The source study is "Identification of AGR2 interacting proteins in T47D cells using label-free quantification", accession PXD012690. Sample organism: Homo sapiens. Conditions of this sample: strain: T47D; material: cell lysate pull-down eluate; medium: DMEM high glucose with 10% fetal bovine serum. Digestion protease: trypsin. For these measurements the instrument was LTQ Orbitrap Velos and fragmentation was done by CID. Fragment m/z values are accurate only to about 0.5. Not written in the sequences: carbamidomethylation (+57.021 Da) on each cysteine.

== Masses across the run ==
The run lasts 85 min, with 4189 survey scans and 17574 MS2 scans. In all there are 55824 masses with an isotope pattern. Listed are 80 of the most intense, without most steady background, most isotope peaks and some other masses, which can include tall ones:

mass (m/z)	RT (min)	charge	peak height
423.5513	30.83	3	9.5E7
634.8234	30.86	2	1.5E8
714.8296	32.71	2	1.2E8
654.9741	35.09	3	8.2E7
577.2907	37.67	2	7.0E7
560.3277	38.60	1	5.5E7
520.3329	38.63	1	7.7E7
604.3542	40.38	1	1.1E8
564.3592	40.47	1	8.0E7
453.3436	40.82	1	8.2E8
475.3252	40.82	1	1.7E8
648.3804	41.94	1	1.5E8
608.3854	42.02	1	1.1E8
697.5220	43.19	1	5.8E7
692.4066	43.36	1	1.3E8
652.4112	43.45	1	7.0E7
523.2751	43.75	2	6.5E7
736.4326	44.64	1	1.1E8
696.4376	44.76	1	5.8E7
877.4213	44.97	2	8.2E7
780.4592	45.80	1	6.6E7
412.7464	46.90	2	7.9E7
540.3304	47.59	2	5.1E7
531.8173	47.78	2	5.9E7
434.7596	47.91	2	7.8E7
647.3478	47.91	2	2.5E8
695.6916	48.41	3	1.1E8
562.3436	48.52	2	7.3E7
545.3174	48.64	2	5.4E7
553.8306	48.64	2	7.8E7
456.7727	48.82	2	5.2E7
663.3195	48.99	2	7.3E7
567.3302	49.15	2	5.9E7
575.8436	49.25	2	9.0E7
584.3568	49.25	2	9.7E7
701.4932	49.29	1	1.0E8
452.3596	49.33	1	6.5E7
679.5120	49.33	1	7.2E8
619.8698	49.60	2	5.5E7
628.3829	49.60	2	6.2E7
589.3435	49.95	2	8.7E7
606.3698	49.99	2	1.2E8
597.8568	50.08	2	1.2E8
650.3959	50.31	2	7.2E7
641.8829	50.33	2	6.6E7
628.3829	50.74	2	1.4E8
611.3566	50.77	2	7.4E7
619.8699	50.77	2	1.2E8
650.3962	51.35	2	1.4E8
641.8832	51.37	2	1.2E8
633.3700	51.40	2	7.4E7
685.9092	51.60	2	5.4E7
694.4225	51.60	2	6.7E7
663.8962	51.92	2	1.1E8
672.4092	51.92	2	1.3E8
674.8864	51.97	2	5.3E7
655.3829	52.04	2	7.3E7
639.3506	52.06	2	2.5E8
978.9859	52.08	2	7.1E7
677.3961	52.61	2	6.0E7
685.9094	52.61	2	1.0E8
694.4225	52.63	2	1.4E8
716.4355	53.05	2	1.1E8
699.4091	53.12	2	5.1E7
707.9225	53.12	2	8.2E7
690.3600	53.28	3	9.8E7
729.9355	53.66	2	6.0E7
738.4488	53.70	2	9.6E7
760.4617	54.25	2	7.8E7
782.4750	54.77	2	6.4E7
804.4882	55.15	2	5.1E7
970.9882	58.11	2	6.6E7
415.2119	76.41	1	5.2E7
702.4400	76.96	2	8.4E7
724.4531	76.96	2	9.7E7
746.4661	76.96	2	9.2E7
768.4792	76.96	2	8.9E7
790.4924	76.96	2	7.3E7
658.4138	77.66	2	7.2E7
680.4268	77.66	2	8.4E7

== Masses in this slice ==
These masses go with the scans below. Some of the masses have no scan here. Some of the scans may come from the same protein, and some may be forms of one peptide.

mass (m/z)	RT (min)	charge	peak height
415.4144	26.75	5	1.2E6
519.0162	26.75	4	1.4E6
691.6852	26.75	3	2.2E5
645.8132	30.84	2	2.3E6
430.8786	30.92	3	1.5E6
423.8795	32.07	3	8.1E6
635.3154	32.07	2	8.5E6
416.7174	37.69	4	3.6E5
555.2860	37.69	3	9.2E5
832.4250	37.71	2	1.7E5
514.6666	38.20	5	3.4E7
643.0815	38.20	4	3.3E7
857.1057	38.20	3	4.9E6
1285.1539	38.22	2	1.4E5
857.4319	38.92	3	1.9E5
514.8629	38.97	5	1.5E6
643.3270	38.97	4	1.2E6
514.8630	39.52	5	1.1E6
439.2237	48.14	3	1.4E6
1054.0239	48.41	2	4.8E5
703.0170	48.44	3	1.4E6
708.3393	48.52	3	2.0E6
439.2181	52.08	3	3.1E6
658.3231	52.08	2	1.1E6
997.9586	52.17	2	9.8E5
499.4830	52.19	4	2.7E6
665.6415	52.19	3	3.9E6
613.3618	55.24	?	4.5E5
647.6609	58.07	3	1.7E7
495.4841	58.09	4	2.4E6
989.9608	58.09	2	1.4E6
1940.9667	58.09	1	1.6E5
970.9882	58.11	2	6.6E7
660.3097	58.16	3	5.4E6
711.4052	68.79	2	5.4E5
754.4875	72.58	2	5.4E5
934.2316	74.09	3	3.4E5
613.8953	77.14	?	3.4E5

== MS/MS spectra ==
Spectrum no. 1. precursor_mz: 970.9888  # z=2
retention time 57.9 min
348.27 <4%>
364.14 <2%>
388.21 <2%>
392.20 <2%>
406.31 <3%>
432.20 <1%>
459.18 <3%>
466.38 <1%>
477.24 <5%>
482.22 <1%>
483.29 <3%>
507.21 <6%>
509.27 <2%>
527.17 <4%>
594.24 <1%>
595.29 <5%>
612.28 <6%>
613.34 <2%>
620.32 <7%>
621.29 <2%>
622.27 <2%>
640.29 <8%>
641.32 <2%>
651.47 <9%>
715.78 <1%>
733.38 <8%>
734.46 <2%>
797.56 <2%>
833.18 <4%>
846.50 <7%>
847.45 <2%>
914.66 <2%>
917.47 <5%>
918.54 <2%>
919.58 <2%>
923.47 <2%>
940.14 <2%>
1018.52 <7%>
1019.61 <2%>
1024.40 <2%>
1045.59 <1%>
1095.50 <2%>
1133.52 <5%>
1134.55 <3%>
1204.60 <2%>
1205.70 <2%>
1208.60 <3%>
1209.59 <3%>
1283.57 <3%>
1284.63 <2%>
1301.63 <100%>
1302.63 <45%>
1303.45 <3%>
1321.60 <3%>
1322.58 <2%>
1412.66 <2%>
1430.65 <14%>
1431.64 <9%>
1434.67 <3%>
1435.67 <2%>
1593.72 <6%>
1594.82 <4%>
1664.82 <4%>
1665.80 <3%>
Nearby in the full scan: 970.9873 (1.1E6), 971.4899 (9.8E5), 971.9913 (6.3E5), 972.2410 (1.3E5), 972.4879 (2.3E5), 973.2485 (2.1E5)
Ions assigned: 392.20 is y3, 507.21 is y4, 620.32 is y5, 733.38 is y6, 846.50 is y7, 917.47 is y8, 459.18 is y8++, 1018.52 is y9, 1133.52 is y10, 1204.60 is y11, 1301.63 is y12, 651.47 is y12++, 1430.65 is y13, 1593.72 is y14, 797.56 is y14++, 1664.82 is y15, 914.66 is y16++, 348.27 is b3, 640.29 is b5, 923.47 is b8, 1024.40 is b9, 1095.50 is b10, 1208.60 is b11, 1321.60 is b12, 1434.67 is b13, 1283.57 is y12-H2O, 1412.66 is y13-H2O, 622.27 is b5-H2O, 483.29 is a4, 612.28 is a5, 621.29 is y5 13C, 641.32 is b5 13C, 734.46 is y6 13C, 847.45 is y7 13C, 918.54 is y8 13C, 1019.61 is y9 13C, 1134.55 is y10 13C, 1209.59 is b11 13C, 1302.63 is y12 13C, 1322.58 is b12 13C, 1431.64 is y13 13C, 1435.67 is b13 13C, 1594.82 is y14 13C, 1665.80 is y15 13C
Putative IDs:
#1 LYAYEPADTALLLDNMK, 99%
Protein: Anterior gradient protein 2 homolog (AGR2, O95994)

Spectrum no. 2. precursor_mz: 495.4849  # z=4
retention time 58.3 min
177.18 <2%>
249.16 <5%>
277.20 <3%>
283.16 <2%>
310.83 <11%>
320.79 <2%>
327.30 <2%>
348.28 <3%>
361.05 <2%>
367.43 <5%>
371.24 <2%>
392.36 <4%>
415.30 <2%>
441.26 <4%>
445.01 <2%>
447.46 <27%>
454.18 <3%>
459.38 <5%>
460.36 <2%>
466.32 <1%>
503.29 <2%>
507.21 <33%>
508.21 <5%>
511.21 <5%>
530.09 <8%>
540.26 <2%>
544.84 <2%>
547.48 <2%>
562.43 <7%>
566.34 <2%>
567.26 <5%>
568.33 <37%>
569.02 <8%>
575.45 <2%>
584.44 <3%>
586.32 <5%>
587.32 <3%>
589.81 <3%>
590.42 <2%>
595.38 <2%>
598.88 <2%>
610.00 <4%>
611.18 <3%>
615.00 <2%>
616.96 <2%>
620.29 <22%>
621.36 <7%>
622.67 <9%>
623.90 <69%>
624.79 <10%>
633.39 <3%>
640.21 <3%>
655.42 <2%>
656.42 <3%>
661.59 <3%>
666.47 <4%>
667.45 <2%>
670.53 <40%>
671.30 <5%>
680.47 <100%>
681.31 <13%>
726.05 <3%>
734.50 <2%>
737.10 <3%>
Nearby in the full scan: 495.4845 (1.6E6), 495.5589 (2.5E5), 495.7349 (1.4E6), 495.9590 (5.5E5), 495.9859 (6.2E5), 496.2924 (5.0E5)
Against scan 1, the neutral mass is about 37.95 Da heavier. Shared peaks include that scan's b3, b5, y4, y5 and y8++. Moved by the same mass, divided by the ion's charge: that scan's y12++ to 670.53.
Ions assigned: 507.21 is y4, 620.29 is y5, 310.83 is y5++, 459.38 is y8++, 586.32 is y10++, 670.53 is y12++, 277.20 is b2, 348.28 is b3, 511.21 is b4, 640.21 is b5, 623.90 is b11++, 680.47 is b12++, 249.16 is a2, 508.21 is y4 13C, 621.36 is y5 13C
Putative IDs:
#1 LYAYEPADTALLLDNMK and a calcium ion in place of two protons (+37.947 Da), position not fixed by the fragments, 90%
Protein: Anterior gradient protein 2 homolog (AGR2, O95994)

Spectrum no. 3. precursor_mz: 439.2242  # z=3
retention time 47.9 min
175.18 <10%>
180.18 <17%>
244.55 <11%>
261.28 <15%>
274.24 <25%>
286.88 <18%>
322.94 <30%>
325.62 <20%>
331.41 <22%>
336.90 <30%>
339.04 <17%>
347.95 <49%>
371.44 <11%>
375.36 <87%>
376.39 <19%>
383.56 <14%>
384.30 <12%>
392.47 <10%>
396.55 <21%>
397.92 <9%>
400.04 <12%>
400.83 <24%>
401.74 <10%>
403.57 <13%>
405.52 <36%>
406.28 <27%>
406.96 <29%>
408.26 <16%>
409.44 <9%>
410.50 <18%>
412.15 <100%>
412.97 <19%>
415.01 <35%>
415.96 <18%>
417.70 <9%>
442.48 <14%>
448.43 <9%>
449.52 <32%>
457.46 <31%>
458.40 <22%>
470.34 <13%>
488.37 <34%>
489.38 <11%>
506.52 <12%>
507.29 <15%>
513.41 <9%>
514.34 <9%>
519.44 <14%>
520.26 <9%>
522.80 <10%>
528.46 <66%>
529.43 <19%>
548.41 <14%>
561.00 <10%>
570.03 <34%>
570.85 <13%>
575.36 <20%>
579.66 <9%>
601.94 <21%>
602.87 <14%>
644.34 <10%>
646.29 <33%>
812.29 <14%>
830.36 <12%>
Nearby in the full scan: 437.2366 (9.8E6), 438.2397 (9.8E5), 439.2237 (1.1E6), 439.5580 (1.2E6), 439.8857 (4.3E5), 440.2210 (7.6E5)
Ions assigned: 175.18 is y1, 274.24 is y2, 375.36 is y3, 488.37 is y4, 575.36 is y5, 336.90 is y6++, 405.52 is y7++, 528.46 is y9++, 601.94 is y10++, 261.28 is b2, 408.26 is b3, 507.29 is b4, 644.34 is b5, 322.94 is b5++, 371.44 is b6++, 415.01 is b7++, 470.34 is y4-H2O, 376.39 is y3 13C, 489.38 is y4 13C
Putative IDs:
#1 IM(ox)FVDPSLTVR with a sodium ion in place of a proton (+21.982 Da) (unlocalised), 90%
Protein: Anterior gradient protein 2 homolog (AGR2, O95994) (or a close relative)

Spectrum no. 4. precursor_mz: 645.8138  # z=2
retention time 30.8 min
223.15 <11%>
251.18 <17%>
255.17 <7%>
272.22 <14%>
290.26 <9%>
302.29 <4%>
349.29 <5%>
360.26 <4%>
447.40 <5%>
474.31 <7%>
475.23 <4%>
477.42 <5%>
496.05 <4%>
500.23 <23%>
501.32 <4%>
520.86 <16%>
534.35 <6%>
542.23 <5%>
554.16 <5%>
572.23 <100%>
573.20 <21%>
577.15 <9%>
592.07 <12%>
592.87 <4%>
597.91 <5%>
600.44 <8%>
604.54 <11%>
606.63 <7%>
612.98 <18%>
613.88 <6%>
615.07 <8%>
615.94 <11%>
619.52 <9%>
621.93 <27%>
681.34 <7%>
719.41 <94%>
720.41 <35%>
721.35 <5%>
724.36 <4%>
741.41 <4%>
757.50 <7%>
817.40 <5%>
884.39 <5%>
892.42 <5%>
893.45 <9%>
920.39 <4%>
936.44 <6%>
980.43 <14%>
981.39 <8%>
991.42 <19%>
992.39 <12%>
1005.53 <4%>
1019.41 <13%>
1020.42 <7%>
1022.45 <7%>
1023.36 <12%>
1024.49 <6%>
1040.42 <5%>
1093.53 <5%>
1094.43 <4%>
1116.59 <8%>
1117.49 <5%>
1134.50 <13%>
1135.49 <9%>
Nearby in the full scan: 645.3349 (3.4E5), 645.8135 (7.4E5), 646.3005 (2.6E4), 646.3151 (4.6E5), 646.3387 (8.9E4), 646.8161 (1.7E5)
Ions assigned: 272.22 is y2, 534.35 is y4, 719.41 is y6, 360.26 is y6++, 477.42 is y8++, 1040.42 is y9, 520.86 is y9++, 251.18 is b2, 572.23 is b5, 757.50 is b7, 920.39 is b8, 1019.41 is b9, 1116.59 is b10, 255.17 is y2-NH3, 936.44 is y8-NH3, 1022.45 is y9-H2O, 554.16 is b5-H2O, 223.15 is a2, 892.42 is a8, 573.20 is b5 13C, 720.41 is y6 13C, 1020.42 is b9 13C, 1117.49 is b10 13C
Putative IDs:
#1 HLSPDGQYVPR with a sodium ion in place of a proton (+21.982 Da); the site is not settled, 90%
Protein: Anterior gradient protein 2 homolog (AGR2, O95994)

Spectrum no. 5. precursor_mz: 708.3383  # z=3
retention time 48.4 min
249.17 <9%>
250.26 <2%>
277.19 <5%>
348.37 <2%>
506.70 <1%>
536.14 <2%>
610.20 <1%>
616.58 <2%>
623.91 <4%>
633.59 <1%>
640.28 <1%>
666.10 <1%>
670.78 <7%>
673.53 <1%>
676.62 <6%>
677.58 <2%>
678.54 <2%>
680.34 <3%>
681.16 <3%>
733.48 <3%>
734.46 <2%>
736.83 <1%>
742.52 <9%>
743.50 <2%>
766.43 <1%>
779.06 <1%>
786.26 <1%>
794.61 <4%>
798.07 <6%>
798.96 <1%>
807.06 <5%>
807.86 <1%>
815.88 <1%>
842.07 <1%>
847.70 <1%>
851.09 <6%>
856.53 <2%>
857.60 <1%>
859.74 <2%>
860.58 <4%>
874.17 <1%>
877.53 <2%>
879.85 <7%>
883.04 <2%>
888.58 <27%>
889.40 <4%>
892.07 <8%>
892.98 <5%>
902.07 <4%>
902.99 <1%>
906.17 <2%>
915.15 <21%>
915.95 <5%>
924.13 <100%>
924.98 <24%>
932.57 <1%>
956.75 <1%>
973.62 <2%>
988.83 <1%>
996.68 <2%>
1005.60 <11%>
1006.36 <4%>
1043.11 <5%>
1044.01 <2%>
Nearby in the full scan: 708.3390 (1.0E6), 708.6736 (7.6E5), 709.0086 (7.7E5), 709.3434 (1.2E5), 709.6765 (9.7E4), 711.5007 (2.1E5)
Ions assigned: 807.06 is y14++, 888.58 is y15++, 924.13 is y16++, 1005.60 is y17++, 277.19 is b2, 623.91 is b11++, 680.34 is b12++, 794.61 is b14++, 915.15 is y16-H2O++, 249.17 is a2
Putative IDs:
#1 LYAYEPADTALLLDNM(ox)KK + a calcium ion in place of two protons (+37.947 Da) (site open), 40%
#2 something unlisted, 60%
Protein: Anterior gradient protein 2 homolog (AGR2, O95994), if the peptide is right

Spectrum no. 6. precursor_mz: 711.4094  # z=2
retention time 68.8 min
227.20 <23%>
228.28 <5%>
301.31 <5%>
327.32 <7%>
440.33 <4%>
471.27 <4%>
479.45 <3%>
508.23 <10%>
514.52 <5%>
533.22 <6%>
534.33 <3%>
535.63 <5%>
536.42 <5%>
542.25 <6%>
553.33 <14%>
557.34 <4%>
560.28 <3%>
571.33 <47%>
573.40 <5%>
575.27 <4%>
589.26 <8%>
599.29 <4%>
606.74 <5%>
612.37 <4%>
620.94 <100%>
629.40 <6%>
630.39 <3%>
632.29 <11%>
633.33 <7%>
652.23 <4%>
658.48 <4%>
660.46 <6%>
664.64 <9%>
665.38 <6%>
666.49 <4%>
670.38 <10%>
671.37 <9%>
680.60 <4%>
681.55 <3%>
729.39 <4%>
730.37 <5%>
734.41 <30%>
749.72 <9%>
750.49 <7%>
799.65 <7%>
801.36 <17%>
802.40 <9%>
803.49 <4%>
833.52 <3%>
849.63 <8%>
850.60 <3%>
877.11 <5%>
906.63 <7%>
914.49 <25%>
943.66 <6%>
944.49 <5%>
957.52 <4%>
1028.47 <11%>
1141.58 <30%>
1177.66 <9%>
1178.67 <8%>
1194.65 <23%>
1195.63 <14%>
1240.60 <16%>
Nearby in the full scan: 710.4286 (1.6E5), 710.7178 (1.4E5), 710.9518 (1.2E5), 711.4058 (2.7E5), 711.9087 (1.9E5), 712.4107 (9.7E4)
Ions assigned: 508.23 is y4, 734.41 is y6, 833.52 is y7, 589.26 is b5, 801.36 is b7, 914.49 is b8, 1028.47 is b9, 1141.58 is b10, 1240.60 is b11, 571.33 is b5-H2O, 670.38 is b6-H2O, 802.40 is b7 13C
Putative IDs:
#1 LAEQFVLLNLVY, 99%
Protein: Anterior gradient protein 2 homolog (AGR2, O95994)

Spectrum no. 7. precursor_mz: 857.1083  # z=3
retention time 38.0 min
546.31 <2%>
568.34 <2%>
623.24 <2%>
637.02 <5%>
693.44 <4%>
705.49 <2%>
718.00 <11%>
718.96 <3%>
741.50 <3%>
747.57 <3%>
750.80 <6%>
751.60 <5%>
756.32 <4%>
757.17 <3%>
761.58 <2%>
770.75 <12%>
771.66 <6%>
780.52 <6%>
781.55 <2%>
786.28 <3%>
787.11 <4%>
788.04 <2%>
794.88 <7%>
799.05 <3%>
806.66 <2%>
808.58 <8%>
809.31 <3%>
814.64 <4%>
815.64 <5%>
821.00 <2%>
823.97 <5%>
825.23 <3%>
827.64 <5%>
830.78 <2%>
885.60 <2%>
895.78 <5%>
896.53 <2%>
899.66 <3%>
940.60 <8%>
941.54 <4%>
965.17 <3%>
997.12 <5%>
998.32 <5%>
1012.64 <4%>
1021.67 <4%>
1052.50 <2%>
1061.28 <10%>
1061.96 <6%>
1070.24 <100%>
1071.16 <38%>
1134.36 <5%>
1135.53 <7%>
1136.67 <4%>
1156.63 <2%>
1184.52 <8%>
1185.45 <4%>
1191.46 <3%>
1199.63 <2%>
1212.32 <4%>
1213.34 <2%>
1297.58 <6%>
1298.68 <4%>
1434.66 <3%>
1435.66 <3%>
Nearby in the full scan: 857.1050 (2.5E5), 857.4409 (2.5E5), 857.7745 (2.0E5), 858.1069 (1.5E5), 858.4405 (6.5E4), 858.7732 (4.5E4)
Ions assigned: 546.31 is y5, 780.52 is y7, 1184.52 is y10, 1297.58 is y11, 1434.66 is y12, 718.00 is y12++, 899.66 is y15++, 965.17 is y16++, 1021.67 is y17++, 1070.24 is y18++, 885.60 is b8, 1135.53 is b10, 637.02 is b11++, 693.44 is b12++, 770.75 is b20+++, 808.58 is b21+++, 1061.28 is y18-H2O++, 781.55 is y7 13C, 1136.67 is b10 13C, 1185.45 is y10 13C, 1298.68 is y11 13C, 1435.66 is y12 13C
Putative IDs:
#1 TSNKPLMIIHHLDECPHSQALK, 99%
Protein: Anterior gradient protein 2 homolog (AGR2, O95994)

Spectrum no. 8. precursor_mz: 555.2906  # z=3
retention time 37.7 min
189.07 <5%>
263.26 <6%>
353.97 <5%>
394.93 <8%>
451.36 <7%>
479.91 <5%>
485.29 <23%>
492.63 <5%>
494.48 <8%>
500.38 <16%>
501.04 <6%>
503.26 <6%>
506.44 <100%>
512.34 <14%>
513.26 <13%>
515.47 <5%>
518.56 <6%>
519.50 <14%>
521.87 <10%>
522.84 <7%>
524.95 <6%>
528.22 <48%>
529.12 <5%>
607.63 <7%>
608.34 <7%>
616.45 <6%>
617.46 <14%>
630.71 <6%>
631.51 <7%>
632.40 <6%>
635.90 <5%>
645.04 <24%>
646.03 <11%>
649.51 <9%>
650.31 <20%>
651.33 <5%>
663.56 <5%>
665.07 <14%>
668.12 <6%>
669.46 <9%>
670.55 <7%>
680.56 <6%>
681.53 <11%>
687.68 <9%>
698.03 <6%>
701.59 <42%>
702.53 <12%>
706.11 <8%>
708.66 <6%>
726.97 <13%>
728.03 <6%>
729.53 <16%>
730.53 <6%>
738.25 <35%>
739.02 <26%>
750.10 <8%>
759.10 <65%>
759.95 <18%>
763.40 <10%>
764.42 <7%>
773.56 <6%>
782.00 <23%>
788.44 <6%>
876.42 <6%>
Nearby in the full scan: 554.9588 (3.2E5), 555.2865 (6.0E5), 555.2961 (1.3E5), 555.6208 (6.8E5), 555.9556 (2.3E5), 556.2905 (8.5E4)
Relative to scan 7, the neutral mass is about 905.45 Da lighter. Moved by the same mass, divided by the ion's charge: scan 7's b21+++ to 506.44 (b13+++ here), y16++ to 512.34 (y8++ here), y18++ to 617.46 (y10++ here).
Ions assigned: 263.26 is y2, 650.31 is y5, 763.40 is y6, 876.42 is y7, 512.34 is y8++, 617.46 is y10++, 681.53 is y11++, 738.25 is y12++, 782.00 is y13++, 521.87 is y13+++, 189.07 is b2, 528.22 is b5, 788.44 is b7, 394.93 is b7++, 451.36 is b8++, 645.04 is b11++, 701.59 is b12++, 759.10 is b13++, 506.44 is b13+++, 729.53 is y12-H2O++, 500.38 is a5 or b13-H2O+++, 529.12 is b5 13C, 651.33 is y5 13C
Putative IDs:
#1 TSNKPLM(ox)IIHHLDE, 99%
Protein: Anterior gradient protein 2 homolog (AGR2, O95994)

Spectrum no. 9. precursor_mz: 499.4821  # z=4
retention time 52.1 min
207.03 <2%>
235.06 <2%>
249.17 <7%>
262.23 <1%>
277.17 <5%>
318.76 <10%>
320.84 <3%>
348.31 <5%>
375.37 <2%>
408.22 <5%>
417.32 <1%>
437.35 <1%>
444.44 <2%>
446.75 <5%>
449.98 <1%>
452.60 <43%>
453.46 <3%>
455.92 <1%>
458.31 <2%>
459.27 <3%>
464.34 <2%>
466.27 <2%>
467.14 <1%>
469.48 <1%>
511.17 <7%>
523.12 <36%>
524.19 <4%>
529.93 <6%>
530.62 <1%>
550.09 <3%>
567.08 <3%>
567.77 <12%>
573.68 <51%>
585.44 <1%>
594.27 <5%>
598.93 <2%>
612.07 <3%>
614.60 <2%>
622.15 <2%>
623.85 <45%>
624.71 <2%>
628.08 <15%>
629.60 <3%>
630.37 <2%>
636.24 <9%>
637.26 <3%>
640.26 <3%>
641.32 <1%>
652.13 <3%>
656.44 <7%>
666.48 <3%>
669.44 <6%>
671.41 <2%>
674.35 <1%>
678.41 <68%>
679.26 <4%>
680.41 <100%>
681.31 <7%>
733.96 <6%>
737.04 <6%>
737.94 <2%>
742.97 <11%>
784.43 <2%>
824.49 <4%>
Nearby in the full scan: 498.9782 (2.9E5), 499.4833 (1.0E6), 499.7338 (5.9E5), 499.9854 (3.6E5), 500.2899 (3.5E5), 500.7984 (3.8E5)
Against scan 2, the neutral mass is about 15.99 Da heavier. Recurring here: scan 2's b3, b4, b5, b11++ and b12++. Moved by the same mass, divided by the ion's charge: that scan's y4 to 523.12, y5 to 636.24, y5++ to 318.76, y10++ to 594.27, y12++ to 678.41.
Ions assigned: 408.22 is y3, 523.12 is y4, 636.24 is y5, 318.76 is y5++, 594.27 is y10++, 678.41 is y12++, 742.97 is y13++, 824.49 is y14++, 348.31 is b3, 511.17 is b4, 640.26 is b5, 623.85 is b11++, 680.41 is b12++, 249.17 is a2, 524.19 is y4 13C, 637.26 is y5 13C, 641.32 is b5 13C
Putative IDs:
#1 LYAYEPADTALLLDNM(ox)K with a calcium ion in place of two protons (+37.947 Da); the site is not settled, 90%
Protein: Anterior gradient protein 2 homolog (AGR2, O95994)

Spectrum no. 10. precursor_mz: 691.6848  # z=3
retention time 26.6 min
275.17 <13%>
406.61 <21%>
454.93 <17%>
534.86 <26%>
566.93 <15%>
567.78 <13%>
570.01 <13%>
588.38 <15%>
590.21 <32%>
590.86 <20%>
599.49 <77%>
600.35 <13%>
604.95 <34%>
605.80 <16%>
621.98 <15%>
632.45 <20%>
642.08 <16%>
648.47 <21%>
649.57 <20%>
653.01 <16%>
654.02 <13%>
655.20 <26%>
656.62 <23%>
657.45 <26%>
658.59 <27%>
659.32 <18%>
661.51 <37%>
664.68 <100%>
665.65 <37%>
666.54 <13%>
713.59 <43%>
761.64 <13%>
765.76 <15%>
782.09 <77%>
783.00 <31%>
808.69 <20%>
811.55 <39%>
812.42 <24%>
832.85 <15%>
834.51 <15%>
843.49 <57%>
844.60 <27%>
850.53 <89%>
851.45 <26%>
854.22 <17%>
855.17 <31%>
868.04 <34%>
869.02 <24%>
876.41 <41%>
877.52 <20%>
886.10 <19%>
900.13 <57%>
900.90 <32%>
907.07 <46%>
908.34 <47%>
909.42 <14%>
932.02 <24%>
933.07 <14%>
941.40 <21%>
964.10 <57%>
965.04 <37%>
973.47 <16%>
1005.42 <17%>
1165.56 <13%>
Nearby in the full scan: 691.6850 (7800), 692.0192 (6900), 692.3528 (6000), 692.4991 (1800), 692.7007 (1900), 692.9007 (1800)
Ions assigned: 275.17 is y2, 811.55 is y7, 908.34 is y8, 454.93 is y8++, 534.86 is y9++, 599.49 is y10++, 713.59 is y12++, 782.09 is y13++, 850.53 is y14++, 907.07 is y15++, 876.41 is b7, 1005.42 is b8, 1165.56 is b9, 843.49 is b14++, 900.13 is b15++, 834.51 is b14-H2O++, 812.42 is y7 13C, 877.52 is b7 13C, 909.42 is y8 13C
Putative IDs:
#1 M(ox)IIHHLDECPHSQALKK, 99%
Protein: Anterior gradient protein 2 homolog (AGR2, O95994)

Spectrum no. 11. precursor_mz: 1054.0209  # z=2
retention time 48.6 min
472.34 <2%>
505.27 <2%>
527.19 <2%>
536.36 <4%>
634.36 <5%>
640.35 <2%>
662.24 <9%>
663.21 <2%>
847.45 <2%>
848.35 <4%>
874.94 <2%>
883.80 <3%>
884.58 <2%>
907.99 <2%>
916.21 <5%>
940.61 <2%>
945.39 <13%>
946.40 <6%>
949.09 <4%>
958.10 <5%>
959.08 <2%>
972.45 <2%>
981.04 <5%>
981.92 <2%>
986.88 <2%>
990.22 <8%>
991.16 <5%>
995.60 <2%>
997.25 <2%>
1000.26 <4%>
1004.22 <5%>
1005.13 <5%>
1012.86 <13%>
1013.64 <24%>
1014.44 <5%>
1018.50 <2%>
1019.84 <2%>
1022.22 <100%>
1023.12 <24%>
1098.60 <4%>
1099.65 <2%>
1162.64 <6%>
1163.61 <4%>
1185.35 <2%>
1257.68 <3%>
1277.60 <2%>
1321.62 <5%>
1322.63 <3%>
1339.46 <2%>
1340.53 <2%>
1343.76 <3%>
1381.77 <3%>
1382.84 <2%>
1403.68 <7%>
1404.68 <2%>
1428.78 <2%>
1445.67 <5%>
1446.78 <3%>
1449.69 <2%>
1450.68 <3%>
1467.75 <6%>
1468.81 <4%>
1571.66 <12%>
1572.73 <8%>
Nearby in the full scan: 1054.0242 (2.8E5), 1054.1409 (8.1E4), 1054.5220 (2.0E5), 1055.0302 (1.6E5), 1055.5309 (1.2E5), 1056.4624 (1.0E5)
Ions assigned: 536.36 is y4, 1162.64 is y10, 1445.67 is y13, 662.24 is b5, 945.39 is b8, 1571.66 is b14, 663.21 is b5 13C, 946.40 is b8 13C, 1163.61 is y10 13C, 1446.78 is y13 13C, 1572.73 is b14 13C
Putative IDs:
#1 LYAYEPADTALLLDNM(ox)KK with a sodium ion in place of a proton (+21.982 Da); the site is not settled, 90%
Protein: Anterior gradient protein 2 homolog (AGR2, O95994)

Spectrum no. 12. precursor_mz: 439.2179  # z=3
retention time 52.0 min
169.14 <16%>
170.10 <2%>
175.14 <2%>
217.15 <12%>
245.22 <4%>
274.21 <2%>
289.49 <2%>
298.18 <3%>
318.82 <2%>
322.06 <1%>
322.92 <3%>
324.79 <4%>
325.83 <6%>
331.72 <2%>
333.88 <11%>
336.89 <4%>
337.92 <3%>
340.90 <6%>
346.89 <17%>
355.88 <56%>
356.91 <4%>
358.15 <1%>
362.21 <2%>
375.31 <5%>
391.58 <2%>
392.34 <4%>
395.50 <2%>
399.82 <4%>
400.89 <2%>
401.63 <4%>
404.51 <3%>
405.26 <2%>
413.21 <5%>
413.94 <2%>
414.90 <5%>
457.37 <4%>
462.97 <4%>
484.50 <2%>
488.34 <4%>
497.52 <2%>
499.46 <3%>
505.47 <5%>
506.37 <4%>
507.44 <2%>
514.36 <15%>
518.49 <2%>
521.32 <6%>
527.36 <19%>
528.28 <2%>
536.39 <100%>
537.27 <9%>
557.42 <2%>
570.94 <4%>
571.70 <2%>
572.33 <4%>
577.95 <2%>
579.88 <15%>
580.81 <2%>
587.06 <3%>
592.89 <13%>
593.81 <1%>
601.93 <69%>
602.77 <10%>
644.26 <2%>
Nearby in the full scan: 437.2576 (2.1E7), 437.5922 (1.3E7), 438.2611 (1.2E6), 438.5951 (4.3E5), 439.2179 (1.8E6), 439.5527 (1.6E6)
Same precursor as scan 3, but 4 min later. A modification may sit on another residue here, which would move the fragments between the two sites. The peaks in common include that scan's b5, y1, y3, y4 and y10++.
Ions assigned: 175.14 is y1, 375.31 is y3, 488.34 is y4, 413.21 is y7++, 536.39 is y9++, 601.93 is y10++, 245.22 is b2, 392.34 is b3, 644.26 is b5, 527.36 is y9-H2O++, 592.89 is y10-H2O++, 217.15 is a2
Putative IDs:
#1 IMFVDPSLTVR plus a calcium ion in place of two protons (+37.947 Da), site not determined, 90%
Protein: Anterior gradient protein 2 homolog (AGR2, O95994) (or a close relative)

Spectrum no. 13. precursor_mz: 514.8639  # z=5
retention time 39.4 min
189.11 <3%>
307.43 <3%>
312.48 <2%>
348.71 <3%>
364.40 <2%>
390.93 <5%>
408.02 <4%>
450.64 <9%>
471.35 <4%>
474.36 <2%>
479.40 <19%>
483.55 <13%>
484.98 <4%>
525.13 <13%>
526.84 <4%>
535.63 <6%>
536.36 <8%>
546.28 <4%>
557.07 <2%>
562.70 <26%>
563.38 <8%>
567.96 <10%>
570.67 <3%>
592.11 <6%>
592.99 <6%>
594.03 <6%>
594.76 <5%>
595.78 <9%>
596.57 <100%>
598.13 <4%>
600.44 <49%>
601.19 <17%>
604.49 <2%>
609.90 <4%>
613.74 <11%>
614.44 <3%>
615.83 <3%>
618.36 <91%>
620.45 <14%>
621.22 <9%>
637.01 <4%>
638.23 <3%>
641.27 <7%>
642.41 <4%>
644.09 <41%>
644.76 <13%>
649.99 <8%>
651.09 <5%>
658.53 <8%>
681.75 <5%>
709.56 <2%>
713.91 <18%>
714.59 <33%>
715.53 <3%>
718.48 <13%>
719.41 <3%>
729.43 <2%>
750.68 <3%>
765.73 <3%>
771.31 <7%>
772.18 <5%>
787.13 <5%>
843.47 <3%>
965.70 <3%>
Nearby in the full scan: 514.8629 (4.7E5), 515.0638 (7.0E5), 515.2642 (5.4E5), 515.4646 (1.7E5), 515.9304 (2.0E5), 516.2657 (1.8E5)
Ions assigned: 649.99 is y11++, 718.48 is y12++, 479.40 is y12+++, 525.13 is y13+++, 843.47 is y14++, 562.70 is y14+++, 600.44 is y15+++, 965.70 is y16++, 644.09 is y16+++, 189.11 is b2, 637.01 is b11++
Putative IDs:
#1 TSNKPLMIIHHLDECPHSQ(deam)ALK, 70%
#2 something unlisted, 30%
Protein: Anterior gradient protein 2 homolog (AGR2, O95994), if the peptide is right

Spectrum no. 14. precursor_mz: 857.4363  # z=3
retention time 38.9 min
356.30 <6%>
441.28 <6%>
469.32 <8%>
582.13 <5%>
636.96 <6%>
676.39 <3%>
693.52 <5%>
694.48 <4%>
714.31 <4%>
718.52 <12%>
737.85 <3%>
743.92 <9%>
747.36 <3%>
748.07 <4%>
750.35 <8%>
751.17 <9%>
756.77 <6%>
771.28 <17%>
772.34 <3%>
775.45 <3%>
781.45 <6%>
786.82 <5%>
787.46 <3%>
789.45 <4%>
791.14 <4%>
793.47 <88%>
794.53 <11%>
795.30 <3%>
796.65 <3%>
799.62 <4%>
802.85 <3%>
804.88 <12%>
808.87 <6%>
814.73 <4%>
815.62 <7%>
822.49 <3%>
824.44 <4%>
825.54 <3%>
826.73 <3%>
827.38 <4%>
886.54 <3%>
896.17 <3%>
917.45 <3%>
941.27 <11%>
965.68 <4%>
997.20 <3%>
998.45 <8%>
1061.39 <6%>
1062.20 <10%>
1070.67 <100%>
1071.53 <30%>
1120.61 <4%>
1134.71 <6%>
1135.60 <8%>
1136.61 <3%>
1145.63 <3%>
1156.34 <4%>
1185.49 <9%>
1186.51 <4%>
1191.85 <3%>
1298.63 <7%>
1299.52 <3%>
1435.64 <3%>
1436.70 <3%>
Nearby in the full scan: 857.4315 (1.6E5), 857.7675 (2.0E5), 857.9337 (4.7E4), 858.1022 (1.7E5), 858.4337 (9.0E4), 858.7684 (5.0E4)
Compared with scan 7, the neutral mass is about 0.98 Da heavier. Shared peaks include that scan's b10, b11++ and b12++.
Ions assigned: 781.45 is y7, 941.27 is y8, 1185.49 is y10, 1298.63 is y11, 1435.64 is y12, 718.52 is y12++, 786.82 is y13++, 965.68 is y16++, 1134.71 is y19++, 1191.85 is y20++, 998.45 is b9, 1135.60 is b10, 636.96 is b11++, 693.52 is b12++, 751.17 is b13++, 815.62 is b14++, 1120.61 is b19++, 771.28 is b20+++, 1070.67 is y18++ or y9, 1136.61 is b10 13C, 1186.51 is y10 13C, 1299.52 is y11 13C, 1436.70 is y12 13C
Putative IDs:
#1 TSNKPLMIIHHLDECPHSQ(deam)ALK, 90%
Protein: Anterior gradient protein 2 homolog (AGR2, O95994)

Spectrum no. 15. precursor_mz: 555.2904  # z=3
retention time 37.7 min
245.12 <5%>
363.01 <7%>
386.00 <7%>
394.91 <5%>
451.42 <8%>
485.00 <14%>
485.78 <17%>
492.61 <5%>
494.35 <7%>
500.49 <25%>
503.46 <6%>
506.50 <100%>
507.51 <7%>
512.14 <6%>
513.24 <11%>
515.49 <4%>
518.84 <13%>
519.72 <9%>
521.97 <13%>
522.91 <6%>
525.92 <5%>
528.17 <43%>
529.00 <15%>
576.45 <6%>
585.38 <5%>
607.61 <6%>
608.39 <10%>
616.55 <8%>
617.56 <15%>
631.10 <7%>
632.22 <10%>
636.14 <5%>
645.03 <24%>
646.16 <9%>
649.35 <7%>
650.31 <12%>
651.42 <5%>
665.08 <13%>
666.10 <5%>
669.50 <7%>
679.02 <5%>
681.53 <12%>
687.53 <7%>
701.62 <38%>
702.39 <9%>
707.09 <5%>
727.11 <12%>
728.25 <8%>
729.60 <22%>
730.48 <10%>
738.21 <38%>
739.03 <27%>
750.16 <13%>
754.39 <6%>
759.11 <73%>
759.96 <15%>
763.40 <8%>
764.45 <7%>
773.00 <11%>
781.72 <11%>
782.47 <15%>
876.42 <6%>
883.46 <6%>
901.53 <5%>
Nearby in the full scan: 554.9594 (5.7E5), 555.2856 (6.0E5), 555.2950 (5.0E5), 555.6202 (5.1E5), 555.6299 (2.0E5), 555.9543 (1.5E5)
Same precursor as scan 8 and at about the same time. Recurring here: scan 8's b13+++, y5, y6, y7, y10++, y11++, y12++ and y13+++.
Ions assigned: 513.24 is y4, 650.31 is y5, 763.40 is y6, 876.42 is y7, 617.56 is y10++, 681.53 is y11++, 738.21 is y12++, 521.97 is y13+++, 528.17 is b5, 394.91 is b7++, 901.53 is b8, 451.42 is b8++, 576.45 is b10++, 645.03 is b11++, 701.62 is b12++, 759.11 is b13++, 506.50 is b13+++, 245.12 is y2-H2O, 632.22 is y5-H2O, 608.39 is y10-H2O++, 883.46 is b8-H2O, 529.00 is b5 13C, 651.42 is y5 13C
Putative IDs:
#1 TSNKPLM(ox)IIHHLDE, 99%
Protein: Anterior gradient protein 2 homolog (AGR2, O95994)

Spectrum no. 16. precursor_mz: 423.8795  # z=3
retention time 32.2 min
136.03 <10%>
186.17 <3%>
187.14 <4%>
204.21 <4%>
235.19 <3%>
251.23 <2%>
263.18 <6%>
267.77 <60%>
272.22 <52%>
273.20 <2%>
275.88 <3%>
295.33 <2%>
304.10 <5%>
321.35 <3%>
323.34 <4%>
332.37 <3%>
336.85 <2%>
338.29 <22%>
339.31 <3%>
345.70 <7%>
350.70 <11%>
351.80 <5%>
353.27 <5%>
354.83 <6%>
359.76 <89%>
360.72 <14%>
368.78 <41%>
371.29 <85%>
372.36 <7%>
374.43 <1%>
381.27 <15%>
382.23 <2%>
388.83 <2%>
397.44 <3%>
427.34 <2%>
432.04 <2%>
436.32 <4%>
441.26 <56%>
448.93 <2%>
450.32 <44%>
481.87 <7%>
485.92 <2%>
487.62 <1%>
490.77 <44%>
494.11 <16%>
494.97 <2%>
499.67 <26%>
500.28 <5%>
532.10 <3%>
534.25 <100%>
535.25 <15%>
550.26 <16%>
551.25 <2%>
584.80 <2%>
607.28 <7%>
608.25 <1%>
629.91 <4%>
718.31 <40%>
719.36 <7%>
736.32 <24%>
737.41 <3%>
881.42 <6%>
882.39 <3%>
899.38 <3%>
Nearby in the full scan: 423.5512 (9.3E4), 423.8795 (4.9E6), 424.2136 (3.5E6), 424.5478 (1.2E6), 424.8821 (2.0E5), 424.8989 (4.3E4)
Against scan 4, this peptide measures about 21.00 Da lighter. Shared peaks include scan 4's y2 and y4. Moved by the same mass: that scan's b7 to 736.32, b8 to 899.38.
Ions assigned: 272.22 is y2, 371.29 is y3, 186.17 is y3++, 534.25 is y4, 267.77 is y4++, 332.37 is y5++, 338.29 is b3, 550.26 is b5, 275.88 is b5++, 607.28 is b6, 304.10 is b6++, 736.32 is b7, 368.78 is b7++, 899.38 is b8, 450.32 is b8++, 499.67 is b9++, 353.27 is y3-H2O, 718.31 is b7-H2O, 359.76 is b7-H2O++, 881.42 is b8-H2O, 441.26 is b8-H2O++, 490.77 is b9-H2O++, 136.03 is imm(Y), 372.36 is y3 13C, 535.25 is y4 13C, 551.25 is b5 13C, 608.25 is b6 13C, 719.36 is b7-H2O 13C, 737.41 is b7 13C
Putative IDs:
#1 HLSPDGQ(deam)YVPR, 99%
Protein: Anterior gradient protein 2 homolog (AGR2, O95994)

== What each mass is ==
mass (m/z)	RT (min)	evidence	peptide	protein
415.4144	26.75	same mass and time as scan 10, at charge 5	M(ox)IIHHLDECPHSQALKK	AGR2
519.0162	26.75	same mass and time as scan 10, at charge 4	M(ox)IIHHLDECPHSQALKK	AGR2
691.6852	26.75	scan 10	M(ox)IIHHLDECPHSQALKK	AGR2
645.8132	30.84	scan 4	HLSPDGQYVPR with a sodium ion in place of a proton (+21.982 Da); the site is not settled	AGR2
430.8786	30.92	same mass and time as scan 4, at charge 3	HLSPDGQYVPR and a sodium ion in place of a proton (+21.982 Da), position not fixed by the fragments	AGR2
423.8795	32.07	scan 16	HLSPDGQ(deam)YVPR	AGR2
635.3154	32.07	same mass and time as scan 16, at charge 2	HLSPDGQ(deam)YVPR	AGR2
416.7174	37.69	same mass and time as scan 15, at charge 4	TSNKPLM(ox)IIHHLDE	AGR2
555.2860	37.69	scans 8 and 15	TSNKPLM(ox)IIHHLDE	AGR2
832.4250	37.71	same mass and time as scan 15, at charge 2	TSNKPLM(ox)IIHHLDE	AGR2
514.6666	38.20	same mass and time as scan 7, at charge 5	TSNKPLMIIHHLDECPHSQALK	AGR2
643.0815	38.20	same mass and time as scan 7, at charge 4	TSNKPLMIIHHLDECPHSQALK	AGR2
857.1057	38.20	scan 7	TSNKPLMIIHHLDECPHSQALK	AGR2
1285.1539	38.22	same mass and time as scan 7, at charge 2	TSNKPLMIIHHLDECPHSQALK	AGR2
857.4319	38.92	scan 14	TSNKPLMIIHHLDECPHSQ(deam)ALK	AGR2
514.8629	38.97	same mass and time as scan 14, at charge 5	TSNKPLMIIHHLDECPHSQ(deam)ALK	AGR2
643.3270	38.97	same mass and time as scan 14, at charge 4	TSNKPLMIIHHLDECPHSQ(deam)ALK	AGR2
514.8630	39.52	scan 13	TSNKPLMIIHHLDECPHSQ(deam)ALK (uncertain)	AGR2, if the peptide is right
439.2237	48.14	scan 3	IM(ox)FVDPSLTVR with a sodium ion in place of a proton (+21.982 Da); the site is not settled	AGR2 (or a close relative)
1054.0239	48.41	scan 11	LYAYEPADTALLLDNM(ox)KK and a sodium ion in place of a proton (+21.982 Da), position not fixed by the fragments	AGR2
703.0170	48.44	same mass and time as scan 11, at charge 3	LYAYEPADTALLLDNM(ox)KK and a sodium ion in place of a proton (+21.982 Da), position not fixed by the fragments	AGR2
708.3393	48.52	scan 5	LYAYEPADTALLLDNM(ox)KK, carrying a calcium ion in place of two protons (+37.947 Da) at an undetermined site (only a guess)	AGR2, if the peptide is right
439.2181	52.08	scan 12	IMFVDPSLTVR with a calcium ion in place of two protons (+37.947 Da) (unlocalised)	AGR2 (or a close relative)
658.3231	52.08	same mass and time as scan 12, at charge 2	IMFVDPSLTVR, carrying a calcium ion in place of two protons (+37.947 Da) at an undetermined site	AGR2 (or a close relative)
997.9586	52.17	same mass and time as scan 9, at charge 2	LYAYEPADTALLLDNM(ox)K + a calcium ion in place of two protons (+37.947 Da) (site open)	AGR2
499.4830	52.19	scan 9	LYAYEPADTALLLDNM(ox)K, carrying a calcium ion in place of two protons (+37.947 Da) at an undetermined site	AGR2
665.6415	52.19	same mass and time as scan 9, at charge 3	LYAYEPADTALLLDNM(ox)K and a calcium ion in place of two protons (+37.947 Da), position not fixed by the fragments	AGR2
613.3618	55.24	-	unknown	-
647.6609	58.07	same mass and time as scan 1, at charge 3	LYAYEPADTALLLDNMK	AGR2
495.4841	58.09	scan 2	LYAYEPADTALLLDNMK plus a calcium ion in place of two protons (+37.947 Da), site not determined	AGR2
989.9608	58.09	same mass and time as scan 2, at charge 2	LYAYEPADTALLLDNMK and a calcium ion in place of two protons (+37.947 Da), position not fixed by the fragments	AGR2
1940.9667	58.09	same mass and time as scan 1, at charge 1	LYAYEPADTALLLDNMK	AGR2
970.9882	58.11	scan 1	LYAYEPADTALLLDNMK	AGR2
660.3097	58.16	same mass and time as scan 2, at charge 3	LYAYEPADTALLLDNMK, carrying a calcium ion in place of two protons (+37.947 Da) at an undetermined site	AGR2
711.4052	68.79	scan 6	LAEQFVLLNLVY	AGR2
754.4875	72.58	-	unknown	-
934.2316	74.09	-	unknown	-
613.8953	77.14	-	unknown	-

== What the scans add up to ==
- Scans 1, 2, 3, 4, 6, 7, 8, 9, 10, 11, 12, 14, 15 and 16: 8 peptides of Anterior gradient protein 2 homolog (AGR2, O95994). These scans cover residues 67-89, 100-111, 117-138 and 149-166 of its 175 residues. 1 of the peptides could also come from a close relative. Scans 5 and 13 may belong here too.